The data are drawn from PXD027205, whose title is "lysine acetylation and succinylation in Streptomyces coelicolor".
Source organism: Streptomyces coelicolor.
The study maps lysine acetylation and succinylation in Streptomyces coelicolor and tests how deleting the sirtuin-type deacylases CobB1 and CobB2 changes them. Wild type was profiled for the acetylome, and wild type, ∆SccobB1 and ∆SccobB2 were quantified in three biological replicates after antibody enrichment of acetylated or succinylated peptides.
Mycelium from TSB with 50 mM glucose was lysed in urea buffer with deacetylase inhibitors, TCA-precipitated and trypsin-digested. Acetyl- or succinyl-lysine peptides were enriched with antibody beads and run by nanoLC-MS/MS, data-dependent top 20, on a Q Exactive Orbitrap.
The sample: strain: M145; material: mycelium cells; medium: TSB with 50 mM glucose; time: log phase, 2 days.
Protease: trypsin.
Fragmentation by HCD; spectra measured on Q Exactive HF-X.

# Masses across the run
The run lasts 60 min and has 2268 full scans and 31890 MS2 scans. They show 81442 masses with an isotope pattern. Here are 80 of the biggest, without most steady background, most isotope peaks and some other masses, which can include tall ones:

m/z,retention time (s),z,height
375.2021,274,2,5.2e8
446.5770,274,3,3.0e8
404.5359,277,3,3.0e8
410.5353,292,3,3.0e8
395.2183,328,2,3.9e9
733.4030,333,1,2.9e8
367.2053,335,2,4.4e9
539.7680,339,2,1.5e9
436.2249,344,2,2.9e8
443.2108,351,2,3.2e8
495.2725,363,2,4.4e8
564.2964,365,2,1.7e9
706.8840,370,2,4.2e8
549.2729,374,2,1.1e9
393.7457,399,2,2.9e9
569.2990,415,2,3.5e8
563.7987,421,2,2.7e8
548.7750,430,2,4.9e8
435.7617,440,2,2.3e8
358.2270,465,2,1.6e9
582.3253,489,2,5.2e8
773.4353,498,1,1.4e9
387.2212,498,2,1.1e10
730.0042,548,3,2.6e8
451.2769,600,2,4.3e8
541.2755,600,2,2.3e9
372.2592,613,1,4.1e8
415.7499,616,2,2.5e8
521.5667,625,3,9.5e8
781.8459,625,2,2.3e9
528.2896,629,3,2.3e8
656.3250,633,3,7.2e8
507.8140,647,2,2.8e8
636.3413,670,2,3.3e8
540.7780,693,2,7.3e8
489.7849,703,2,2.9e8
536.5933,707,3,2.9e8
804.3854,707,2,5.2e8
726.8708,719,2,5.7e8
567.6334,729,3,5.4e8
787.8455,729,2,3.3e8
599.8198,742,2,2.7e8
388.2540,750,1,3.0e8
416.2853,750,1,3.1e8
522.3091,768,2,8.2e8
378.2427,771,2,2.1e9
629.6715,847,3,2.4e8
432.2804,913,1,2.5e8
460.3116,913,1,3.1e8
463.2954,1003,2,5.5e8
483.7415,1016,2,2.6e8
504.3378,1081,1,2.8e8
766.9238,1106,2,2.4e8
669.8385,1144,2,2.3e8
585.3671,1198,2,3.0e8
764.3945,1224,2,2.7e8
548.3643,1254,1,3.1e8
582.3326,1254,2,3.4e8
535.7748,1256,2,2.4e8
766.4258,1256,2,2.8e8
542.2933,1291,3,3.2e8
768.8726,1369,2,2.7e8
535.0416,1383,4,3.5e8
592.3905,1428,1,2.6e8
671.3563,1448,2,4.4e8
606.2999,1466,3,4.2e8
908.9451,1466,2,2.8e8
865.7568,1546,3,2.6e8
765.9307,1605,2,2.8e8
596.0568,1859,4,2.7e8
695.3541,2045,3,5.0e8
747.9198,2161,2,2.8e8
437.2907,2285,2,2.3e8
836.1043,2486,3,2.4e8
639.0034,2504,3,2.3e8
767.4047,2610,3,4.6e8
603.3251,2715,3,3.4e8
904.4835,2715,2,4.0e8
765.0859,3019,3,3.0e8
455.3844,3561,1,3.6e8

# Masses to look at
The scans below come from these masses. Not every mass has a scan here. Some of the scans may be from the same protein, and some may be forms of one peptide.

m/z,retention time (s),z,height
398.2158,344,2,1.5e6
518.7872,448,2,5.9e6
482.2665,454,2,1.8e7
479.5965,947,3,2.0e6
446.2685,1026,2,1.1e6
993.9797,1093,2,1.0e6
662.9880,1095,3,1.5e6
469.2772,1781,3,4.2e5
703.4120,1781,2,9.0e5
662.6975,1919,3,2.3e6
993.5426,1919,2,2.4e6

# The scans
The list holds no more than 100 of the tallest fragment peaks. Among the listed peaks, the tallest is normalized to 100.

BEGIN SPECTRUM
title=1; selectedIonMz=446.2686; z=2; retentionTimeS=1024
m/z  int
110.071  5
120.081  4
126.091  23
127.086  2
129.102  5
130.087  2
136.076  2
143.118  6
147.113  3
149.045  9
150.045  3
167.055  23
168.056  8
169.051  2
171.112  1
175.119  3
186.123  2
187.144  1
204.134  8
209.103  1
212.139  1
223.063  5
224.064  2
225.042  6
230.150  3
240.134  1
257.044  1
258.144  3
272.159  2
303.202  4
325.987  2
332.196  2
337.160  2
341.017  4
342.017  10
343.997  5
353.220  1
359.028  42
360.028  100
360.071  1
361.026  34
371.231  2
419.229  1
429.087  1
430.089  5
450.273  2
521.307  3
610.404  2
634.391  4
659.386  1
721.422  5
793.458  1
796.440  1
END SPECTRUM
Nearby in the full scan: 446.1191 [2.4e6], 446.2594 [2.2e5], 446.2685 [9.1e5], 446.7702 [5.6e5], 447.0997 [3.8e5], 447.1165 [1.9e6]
Leading candidate: K(ac)SLAFVGK
ID confidence: fairly high
Interpreted peaks: imm(F) 120.081; imm(K(ac)-NH3) 126.091; y_1-H2O 129.102; y_1-NH3 130.087; a_1 143.118; y_1 147.113; y_2-H2O 186.123; y_2 204.134; a_2 230.150; b_2-H2O 240.134; b_2 258.144; y_3 303.202; b_3-H2O 353.220; b_3 371.231; y_4 450.273; y_5 521.307; y_6 634.391; y_7 721.422

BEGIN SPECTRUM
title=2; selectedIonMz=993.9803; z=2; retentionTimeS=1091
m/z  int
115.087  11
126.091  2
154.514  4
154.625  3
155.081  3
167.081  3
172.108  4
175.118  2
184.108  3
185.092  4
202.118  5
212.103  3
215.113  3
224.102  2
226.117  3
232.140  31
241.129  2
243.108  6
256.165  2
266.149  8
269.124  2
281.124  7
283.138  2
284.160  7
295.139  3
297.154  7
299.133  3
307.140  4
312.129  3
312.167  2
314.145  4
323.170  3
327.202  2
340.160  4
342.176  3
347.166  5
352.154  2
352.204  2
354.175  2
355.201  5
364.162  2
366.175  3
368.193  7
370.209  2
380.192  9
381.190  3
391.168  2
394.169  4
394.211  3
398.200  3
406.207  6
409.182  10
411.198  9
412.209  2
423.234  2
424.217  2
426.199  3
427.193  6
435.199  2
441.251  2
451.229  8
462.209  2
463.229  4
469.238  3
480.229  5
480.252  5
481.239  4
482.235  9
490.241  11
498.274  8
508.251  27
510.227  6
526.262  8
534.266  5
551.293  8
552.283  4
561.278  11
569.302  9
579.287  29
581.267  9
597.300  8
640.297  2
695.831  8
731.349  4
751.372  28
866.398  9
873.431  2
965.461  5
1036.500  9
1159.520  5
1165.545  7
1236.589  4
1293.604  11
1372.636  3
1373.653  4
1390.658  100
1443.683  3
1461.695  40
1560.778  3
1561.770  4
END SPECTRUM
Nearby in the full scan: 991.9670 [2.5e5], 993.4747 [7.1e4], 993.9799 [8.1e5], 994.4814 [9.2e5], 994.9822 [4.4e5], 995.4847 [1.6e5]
Leading candidate: GAGGPSVAPGAEAVDK(ac)AYDGR
ID confidence: high
Interpreted peaks: imm(K(ac)-NH3) 126.091; internal GP 155.081; internal PS-H2O 167.081; y_1 175.118; internal PS 185.092; internal GGP 212.103; y_2-NH3 215.113; internal APG 226.117; y_2 232.140; b_4 243.108; internal PSV-H2O 266.149; internal AGGP 283.138; internal PSV 284.160; internal APGA 297.154; internal GGPS 299.133; a_5 312.167; b_5 340.160; y_3 347.166; b_6-H2O 409.182; internal PGAEA 426.199; b_6 427.193; b_7-H2O 508.251; y_4 510.227; b_7 526.262; a_8 569.302; b_8-H2O 579.287; y_5 581.267; b_8 597.300; y_13 2+ 695.831; y_14 2+ 731.349; b_10 751.372; y_7 866.398; y_8 965.461; y_9 1036.500; y_10 1165.545; b_15 1236.589; y_12 1293.604; y_13-H2O 1372.636; y_13 1390.658; y_14-H2O 1443.683; y_14 1461.695

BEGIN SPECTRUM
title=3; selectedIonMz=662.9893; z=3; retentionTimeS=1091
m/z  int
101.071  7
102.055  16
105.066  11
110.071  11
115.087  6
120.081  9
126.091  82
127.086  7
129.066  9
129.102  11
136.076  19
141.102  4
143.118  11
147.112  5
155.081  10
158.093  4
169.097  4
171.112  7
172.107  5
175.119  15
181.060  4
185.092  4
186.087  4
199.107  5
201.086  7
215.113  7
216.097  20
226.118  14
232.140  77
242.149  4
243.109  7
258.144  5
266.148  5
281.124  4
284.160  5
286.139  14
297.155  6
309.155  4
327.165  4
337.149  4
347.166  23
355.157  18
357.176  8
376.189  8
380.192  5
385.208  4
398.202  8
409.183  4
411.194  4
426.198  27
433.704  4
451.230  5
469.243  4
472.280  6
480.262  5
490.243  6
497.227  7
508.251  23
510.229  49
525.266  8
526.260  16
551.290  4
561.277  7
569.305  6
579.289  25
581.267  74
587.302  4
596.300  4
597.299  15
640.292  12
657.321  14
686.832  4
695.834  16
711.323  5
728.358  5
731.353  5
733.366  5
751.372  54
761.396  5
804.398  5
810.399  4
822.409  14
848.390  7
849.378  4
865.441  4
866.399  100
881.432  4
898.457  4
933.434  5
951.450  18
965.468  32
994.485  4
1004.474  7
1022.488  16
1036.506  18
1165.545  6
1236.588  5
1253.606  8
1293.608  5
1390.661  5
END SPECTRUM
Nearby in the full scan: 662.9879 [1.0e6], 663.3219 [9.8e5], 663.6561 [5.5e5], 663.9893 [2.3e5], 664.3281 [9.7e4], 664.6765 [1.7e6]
The same neutral mass as scan 2, at another charge and at about the same time. Shared peaks include scan 2's y_7, y_8, y_9, y_10, y_12, y_13, y_13 2+ and y_14 2+.
Leading candidate: GAGGPSVAPGAEAVDK(ac)AYDGR
ID confidence: high
Interpreted peaks: a_2 101.071; imm(E) 102.055; imm(K(ac)-NH3) 126.091; internal GP-CO 127.086; b_2 129.066; imm(Y) 136.076; internal AP-CO 141.102; imm(K(ac)) 143.118; internal GP 155.081; a_3 158.093; internal AP 169.097; internal VA 171.112; y_1 175.119; internal PS 185.092; b_3 186.087; internal AE 201.086; y_2-NH3 215.113; internal APG 226.118; y_2 232.140; internal K(ac)A 242.149; b_4 243.109; internal SVA 258.144; internal PSV-H2O 266.148; internal PSV 284.160; internal DK(ac) 286.139; internal APGA 297.155; y_3 347.166; internal DK(ac)A 357.176; y_6 2+ 376.189; internal VDK(ac) 385.208; b_6-H2O 409.183; internal PGAEA 426.198; y_7 2+ 433.704; b_7-H2O 508.251; y_4 510.229; internal PGAEAV 525.266; b_7 526.260; a_8 569.305; b_8-H2O 579.289; y_5 581.267; b_8 597.299; y_13-H2O 2+ 686.832; y_13 2+ 695.834; y_14 2+ 731.353; b_10-H2O 733.366; b_10 751.372; b_11-H2O 804.398; b_11 822.409; y_7-H2O 848.390; y_7-NH3 849.378; y_7 866.399; b_12-H2O 933.434; b_12 951.450; y_8 965.468; b_13-H2O 1004.474; b_13 1022.488; y_9 1036.506; y_10 1165.545; b_15 1236.588; y_12 1293.608; y_13 1390.661

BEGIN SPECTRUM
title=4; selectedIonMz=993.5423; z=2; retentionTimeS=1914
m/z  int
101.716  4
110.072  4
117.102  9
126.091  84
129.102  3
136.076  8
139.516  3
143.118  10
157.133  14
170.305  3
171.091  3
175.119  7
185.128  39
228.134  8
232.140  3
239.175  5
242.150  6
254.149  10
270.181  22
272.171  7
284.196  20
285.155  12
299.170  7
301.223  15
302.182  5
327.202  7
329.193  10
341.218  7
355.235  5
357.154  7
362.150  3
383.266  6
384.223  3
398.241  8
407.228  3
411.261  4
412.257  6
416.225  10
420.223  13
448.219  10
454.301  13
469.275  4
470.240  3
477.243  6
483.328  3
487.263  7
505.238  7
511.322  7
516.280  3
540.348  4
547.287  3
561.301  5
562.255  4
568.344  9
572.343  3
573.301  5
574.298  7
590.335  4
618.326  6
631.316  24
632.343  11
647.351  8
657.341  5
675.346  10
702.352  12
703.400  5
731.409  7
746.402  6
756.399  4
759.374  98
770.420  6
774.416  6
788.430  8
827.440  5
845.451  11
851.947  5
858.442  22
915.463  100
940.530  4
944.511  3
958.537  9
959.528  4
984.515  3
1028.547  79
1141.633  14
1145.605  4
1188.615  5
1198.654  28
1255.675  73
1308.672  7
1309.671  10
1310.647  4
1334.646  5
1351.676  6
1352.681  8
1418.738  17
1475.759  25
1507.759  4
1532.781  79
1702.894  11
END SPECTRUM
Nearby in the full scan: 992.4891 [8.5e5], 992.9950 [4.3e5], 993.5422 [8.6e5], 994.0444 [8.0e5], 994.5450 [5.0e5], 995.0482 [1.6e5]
Leading candidate: ALVK(ac)GGYGGILGVGAGSASGPR
ID confidence: high
Interpreted peaks: imm(K(ac)-NH3) 126.091; imm(Y) 136.076; imm(K(ac)) 143.118; a_2 157.133; y_1 175.119; b_2 185.128; internal K(ac)G 228.134; internal VK(ac) 270.181; y_2 272.171; b_3 284.196; internal K(ac)GG 285.155; internal VK(ac)G 327.202; y_3 329.193; internal GGIL 341.218; internal LVK(ac) 383.266; internal VK(ac)GG 384.223; y_4 416.225; internal K(ac)GGY 448.219; b_4 454.301; y_5-NH3 470.240; a_5 483.328; y_5 487.263; b_5 511.322; a_6 540.348; b_6 568.344; y_6 574.298; y_7 631.316; y_8 702.352; b_7 731.409; y_9 759.374; b_8-H2O 770.420; b_8 788.430; b_9-H2O 827.440; b_9 845.451; y_19 2+ 851.947; y_10 858.442; y_11 915.463; b_10-H2O 940.530; b_10 958.537; y_12 1028.547; y_13 1141.633; y_14 1198.654; y_15 1255.675; y_16 1418.738; y_17 1475.759; y_18 1532.781; y_19 1702.894

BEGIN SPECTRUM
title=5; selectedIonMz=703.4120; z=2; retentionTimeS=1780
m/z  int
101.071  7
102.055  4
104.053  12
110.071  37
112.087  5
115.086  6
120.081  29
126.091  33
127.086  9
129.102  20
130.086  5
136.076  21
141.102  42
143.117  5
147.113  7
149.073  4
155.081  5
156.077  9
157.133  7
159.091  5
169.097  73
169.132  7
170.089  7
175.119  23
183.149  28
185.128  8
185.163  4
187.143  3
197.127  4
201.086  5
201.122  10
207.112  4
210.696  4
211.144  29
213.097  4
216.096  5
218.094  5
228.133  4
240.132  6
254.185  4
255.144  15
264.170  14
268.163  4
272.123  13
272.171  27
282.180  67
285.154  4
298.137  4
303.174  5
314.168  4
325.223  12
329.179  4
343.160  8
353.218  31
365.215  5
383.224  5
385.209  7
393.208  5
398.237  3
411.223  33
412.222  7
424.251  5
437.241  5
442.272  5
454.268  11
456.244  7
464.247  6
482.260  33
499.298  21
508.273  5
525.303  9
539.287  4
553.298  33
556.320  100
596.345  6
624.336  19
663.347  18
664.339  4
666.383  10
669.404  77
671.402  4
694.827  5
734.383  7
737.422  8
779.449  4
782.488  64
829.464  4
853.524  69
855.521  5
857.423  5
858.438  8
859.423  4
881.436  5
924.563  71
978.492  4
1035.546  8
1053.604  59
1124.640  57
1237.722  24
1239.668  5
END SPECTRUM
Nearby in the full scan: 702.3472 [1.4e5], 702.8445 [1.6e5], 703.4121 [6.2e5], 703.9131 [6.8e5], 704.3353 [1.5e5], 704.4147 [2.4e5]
Leading candidate: APLAEAALLGGK(ac)PR
ID confidence: high
Interpreted peaks: imm(E) 102.055; imm(R-NH3) 112.087; imm(K(ac)-NH3) 126.091; a_2 141.102; imm(K(ac)) 143.117; internal LA-CO 157.133; b_2 169.097; y_1 175.119; internal PL-CO 183.149; internal LA 185.128; internal AE 201.086; internal PL 211.144; internal GK(ac) 228.133; a_3 254.185; y_2-NH3 255.144; b_3-H2O 264.170; internal K(ac)P 268.163; internal AEA 272.123; y_2 272.171; b_3 282.180; internal GGK(ac) 285.154; a_4 325.223; internal AEAA 343.160; b_4 353.218; internal LAEA 385.209; internal LGGK(ac) 398.237; internal PLAE 411.223; y_3 442.272; y_9-NH3 2+ 454.268; b_5-H2O 464.247; b_5 482.260; y_4 499.298; a_6 525.303; b_6 553.298; y_5 556.320; b_7 624.336; y_6 669.404; b_8 737.422; y_7 782.488; y_8 853.524; y_9 924.563; y_10 1053.604; y_11 1124.640; y_12 1237.722

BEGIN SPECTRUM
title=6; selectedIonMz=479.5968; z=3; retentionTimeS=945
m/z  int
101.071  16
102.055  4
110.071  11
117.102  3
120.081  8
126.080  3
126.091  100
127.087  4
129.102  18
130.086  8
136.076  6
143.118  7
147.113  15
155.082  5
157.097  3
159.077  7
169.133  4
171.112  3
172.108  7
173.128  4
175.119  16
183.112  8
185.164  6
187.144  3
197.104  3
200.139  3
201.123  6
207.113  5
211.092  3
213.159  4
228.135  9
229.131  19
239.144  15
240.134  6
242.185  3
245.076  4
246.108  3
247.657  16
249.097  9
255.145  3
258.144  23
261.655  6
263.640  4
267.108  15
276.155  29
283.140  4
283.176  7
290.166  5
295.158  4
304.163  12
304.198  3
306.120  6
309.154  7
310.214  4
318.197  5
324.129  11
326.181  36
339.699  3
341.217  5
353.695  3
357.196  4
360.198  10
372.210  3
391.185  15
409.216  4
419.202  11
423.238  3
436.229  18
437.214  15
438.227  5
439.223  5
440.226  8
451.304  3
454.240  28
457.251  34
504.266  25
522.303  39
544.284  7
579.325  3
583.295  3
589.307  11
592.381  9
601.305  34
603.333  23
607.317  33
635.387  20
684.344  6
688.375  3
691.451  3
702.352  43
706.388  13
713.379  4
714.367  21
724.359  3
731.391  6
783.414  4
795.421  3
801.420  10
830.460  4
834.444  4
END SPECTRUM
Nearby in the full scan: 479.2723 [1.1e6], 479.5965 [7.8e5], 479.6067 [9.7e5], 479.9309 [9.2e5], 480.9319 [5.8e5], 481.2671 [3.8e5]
Leading candidate: EHGIK(ac)VQVLDEK
ID confidence: high
Interpreted peaks: imm(Q) 101.071; a_1 102.055; imm(H) 110.071; imm(K(ac)-NH3) 126.091; y_1-H2O 129.102; y_1-NH3 130.086; imm(K(ac)) 143.118; y_1 147.113; b_2-H2O 249.097; y_2-H2O 258.144; b_2 267.108; y_2 276.155; b_5-H2O 2+ 295.158; b_5 2+ 304.163; b_3-H2O 306.120; b_3 324.129; internal GIK(ac) 341.217; b_6 2+ 353.695; y_6-H2O 2+ 357.196; y_3 391.185; b_7-NH3 2+ 409.216; b_4-H2O 419.202; b_4 437.214; y_4 504.266; a_5 579.325; b_5-H2O 589.307; y_5 603.333; b_5 607.317; b_6-H2O 688.375; b_6 706.388; y_6-H2O 713.379; y_6-NH3 714.367; y_6 731.391; y_7 830.460; b_7 834.444

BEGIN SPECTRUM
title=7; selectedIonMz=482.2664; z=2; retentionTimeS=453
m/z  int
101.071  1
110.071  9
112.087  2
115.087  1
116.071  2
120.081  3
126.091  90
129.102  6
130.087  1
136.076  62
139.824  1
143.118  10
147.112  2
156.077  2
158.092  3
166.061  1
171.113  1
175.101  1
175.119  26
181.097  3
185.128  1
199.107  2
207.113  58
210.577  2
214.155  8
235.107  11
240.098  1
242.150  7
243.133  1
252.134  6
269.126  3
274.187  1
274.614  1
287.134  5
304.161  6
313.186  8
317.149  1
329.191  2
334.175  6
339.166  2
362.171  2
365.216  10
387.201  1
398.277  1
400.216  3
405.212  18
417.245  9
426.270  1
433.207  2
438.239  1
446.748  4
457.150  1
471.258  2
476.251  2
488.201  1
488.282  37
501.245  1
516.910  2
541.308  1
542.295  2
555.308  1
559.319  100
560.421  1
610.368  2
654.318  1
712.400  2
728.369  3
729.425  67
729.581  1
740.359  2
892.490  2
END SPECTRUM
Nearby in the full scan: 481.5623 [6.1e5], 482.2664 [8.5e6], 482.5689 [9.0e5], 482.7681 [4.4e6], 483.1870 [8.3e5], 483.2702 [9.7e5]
Leading candidate: AYK(ac)AAIER
ID confidence: high
Interpreted peaks: imm(R-NH3) 112.087; imm(K(ac)-NH3) 126.091; imm(Y) 136.076; imm(K(ac)) 143.118; y_1-NH3 158.092; y_1 175.119; internal AI 185.128; a_2 207.113; internal K(ac)A-CO 214.155; b_2 235.107; internal K(ac)A 242.150; internal IE 243.133; y_2-NH3 287.134; y_2 304.161; internal K(ac)AA 313.186; internal YK(ac) 334.175; y_6 2+ 365.216; b_3-H2O 387.201; y_3-NH3 400.216; b_3 405.212; y_3 417.245; internal K(ac)AAI 426.270; y_7-NH3 2+ 438.239; y_7 2+ 446.748; y_4-NH3 471.258; b_4 476.251; y_4 488.282; y_5-H2O 541.308; y_5-NH3 542.295; y_5 559.319; y_6-NH3 712.400; y_6 729.425; y_7 892.490

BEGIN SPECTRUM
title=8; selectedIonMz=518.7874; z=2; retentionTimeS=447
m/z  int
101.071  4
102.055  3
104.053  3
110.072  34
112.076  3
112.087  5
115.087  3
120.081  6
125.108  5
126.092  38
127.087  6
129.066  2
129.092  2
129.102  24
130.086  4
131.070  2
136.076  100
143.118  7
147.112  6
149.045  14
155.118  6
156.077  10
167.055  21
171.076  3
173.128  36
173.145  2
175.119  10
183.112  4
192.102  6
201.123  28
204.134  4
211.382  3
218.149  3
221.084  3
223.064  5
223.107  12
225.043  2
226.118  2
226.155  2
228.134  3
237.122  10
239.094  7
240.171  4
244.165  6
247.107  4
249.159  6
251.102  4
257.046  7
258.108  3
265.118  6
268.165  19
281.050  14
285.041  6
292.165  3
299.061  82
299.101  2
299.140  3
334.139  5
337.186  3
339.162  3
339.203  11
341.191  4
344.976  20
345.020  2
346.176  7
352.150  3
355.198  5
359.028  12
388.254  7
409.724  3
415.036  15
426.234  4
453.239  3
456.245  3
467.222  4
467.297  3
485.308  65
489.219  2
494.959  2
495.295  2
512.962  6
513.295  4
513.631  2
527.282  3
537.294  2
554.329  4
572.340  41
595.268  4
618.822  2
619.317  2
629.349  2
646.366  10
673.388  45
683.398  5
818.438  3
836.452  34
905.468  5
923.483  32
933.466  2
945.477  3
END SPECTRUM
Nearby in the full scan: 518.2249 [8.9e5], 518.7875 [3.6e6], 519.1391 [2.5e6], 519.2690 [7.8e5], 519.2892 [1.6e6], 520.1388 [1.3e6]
Leading candidate: LSYTSPK(ac)AK
ID confidence: high
Interpreted peaks: imm(K(ac)-NH3) 126.092; y_1-H2O 129.102; y_1-NH3 130.086; imm(Y) 136.076; imm(K(ac)) 143.118; y_1 147.112; a_2 173.128; b_2-H2O 183.112; b_2 201.123; y_2 218.149; internal SY-CO 223.107; internal YT-CO 237.122; internal PK(ac)-CO 240.171; internal YT-H2O 247.107; internal SY 251.102; internal YT 265.118; internal PK(ac) 268.165; internal SYT-H2O 334.139; internal SPK(ac)-H2O 337.186; internal PK(ac)A 339.203; b_3-H2O 346.176; internal SYT 352.150; internal SPK(ac) 355.198; y_3 388.254; y_7-H2O 2+ 409.724; internal SPK(ac)A 426.234; y_8-H2O 2+ 453.239; internal TSPK(ac) 456.245; y_4-H2O 467.297; y_4 485.308; y_5-H2O 554.329; y_5 572.340; y_6 673.388; y_7-H2O 818.438; y_7 836.452; y_8-H2O 905.468; y_8 923.483

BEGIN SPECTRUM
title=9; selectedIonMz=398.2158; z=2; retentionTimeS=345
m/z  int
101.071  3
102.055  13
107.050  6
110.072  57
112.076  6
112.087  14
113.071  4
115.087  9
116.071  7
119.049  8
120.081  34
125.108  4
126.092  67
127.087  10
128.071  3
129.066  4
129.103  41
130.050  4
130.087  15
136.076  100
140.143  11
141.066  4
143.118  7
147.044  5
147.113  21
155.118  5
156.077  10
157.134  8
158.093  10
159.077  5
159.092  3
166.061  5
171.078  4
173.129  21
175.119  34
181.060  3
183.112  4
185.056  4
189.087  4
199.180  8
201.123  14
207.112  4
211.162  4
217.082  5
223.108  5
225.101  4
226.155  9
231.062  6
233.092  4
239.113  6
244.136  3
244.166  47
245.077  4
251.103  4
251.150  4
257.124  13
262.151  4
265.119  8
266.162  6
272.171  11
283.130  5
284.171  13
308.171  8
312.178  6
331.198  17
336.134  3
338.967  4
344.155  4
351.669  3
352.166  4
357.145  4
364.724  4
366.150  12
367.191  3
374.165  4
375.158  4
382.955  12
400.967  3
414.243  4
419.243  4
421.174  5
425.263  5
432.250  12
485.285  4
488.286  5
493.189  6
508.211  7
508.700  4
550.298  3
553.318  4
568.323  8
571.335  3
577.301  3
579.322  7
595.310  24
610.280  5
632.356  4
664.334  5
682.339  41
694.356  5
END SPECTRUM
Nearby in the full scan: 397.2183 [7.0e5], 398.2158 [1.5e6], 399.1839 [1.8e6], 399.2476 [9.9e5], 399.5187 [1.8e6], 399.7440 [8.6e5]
Against scan 8, this peptide measures about 241.14 Da lighter. The peaks in common include that scan's b_2 and y_1. Moved by the same mass: that scan's y_4 to 244.166 (y_2 here), y_5 to 331.198 (y_3 here), y_6 to 432.250 (y_4 here), y_7 to 595.310 (y_5 here), y_8 to 682.339 (y_6 here).
Leading candidate: LSYTSPK
ID confidence: high
Interpreted peaks: y_1-H2O 129.103; y_1-NH3 130.087; imm(Y) 136.076; y_1 147.113; a_2 173.129; b_2-H2O 183.112; b_2 201.123; y_2-H2O 226.155; y_2 244.166; y_3 331.198; y_4 432.250; y_5-H2O 577.301; y_5 595.310; y_6-H2O 664.334; y_6 682.339

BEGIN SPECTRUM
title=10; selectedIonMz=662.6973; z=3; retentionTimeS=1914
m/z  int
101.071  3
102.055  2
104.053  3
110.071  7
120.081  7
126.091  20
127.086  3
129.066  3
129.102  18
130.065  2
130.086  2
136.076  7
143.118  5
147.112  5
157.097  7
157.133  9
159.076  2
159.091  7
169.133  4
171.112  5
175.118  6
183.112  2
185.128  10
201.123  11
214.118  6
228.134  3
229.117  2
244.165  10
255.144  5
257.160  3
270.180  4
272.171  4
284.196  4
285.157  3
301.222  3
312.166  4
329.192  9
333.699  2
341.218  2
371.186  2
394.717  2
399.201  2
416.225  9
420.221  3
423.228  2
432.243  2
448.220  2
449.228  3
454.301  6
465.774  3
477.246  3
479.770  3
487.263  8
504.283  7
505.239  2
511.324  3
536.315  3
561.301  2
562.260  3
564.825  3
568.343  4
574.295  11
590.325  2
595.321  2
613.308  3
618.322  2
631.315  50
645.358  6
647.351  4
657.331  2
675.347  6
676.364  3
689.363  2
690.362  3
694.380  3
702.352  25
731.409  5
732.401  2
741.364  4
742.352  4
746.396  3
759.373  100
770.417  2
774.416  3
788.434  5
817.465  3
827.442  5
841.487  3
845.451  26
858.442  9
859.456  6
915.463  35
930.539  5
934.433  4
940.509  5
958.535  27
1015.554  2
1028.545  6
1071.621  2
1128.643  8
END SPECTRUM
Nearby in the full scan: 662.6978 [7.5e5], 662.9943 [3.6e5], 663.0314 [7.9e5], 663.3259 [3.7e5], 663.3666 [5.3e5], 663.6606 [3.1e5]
Same neutral mass as scan 4, at another charge and at about the same time. The peaks in common include that scan's y_5, y_6, y_7, y_8, y_9, y_10, y_11 and y_12.
Leading candidate: ALVK(ac)GGYGGILGVGAGSASGPR
ID confidence: high
Interpreted peaks: internal GA-CO 101.071; imm(K(ac)-NH3) 126.091; internal GA 129.066; internal GV-CO 129.102; imm(Y) 136.076; imm(K(ac)) 143.118; internal GV 157.097; a_2 157.133; internal SA 159.076; internal GI 171.112; y_1 175.118; b_2 185.128; internal GVG 214.118; internal K(ac)G 228.134; y_2-NH3 255.144; internal VK(ac) 270.180; y_2 272.171; b_3 284.196; internal K(ac)GG 285.157; y_3-NH3 312.166; y_3 329.192; internal GGIL 341.218; y_9-H2O 2+ 371.186; b_8 2+ 394.717; y_4-NH3 399.201; y_4 416.225; b_9 2+ 423.228; internal K(ac)GGY 448.220; y_11-H2O 2+ 449.228; b_4 454.301; b_10 2+ 479.770; y_5 487.263; b_5 511.324; b_11 2+ 536.315; b_12 2+ 564.825; b_6 568.343; y_6 574.295; y_7-H2O 613.308; y_7 631.315; y_8 702.352; b_7 731.409; y_9-H2O 741.364; y_9-NH3 742.352; y_9 759.373; b_8-H2O 770.417; b_8 788.434; b_9-H2O 827.442; b_9 845.451; y_10 858.442; y_11 915.463; a_10 930.539; b_10 958.535; y_12 1028.545; b_11 1071.621; b_12 1128.643

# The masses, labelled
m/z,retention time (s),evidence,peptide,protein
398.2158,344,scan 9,LSYTSPK,pepA
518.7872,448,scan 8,LSYTSPK(ac)AK,pepA
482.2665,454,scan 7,AYK(ac)AAIER,pepA
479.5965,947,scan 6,EHGIK(ac)VQVLDEK,pepA
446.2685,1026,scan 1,K(ac)SLAFVGK,pepA
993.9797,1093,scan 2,GAGGPSVAPGAEAVDK(ac)AYDGR,pepA
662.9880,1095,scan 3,GAGGPSVAPGAEAVDK(ac)AYDGR,pepA
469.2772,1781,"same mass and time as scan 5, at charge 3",APLAEAALLGGK(ac)PR,pepA
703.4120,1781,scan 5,APLAEAALLGGK(ac)PR,pepA
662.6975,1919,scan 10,ALVK(ac)GGYGGILGVGAGSASGPR,pepA
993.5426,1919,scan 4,ALVK(ac)GGYGGILGVGAGSASGPR,pepA

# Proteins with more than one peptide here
- Scans 1, 2, 3, 4, 5, 6, 7, 8, 9 and 10: 8 peptides of Probable cytosol aminopeptidase (pepA, Q9S2Q7). These scans cover residues 26-46, 166-179, 182-189, 226-259 and 263-279 of its 517 residues.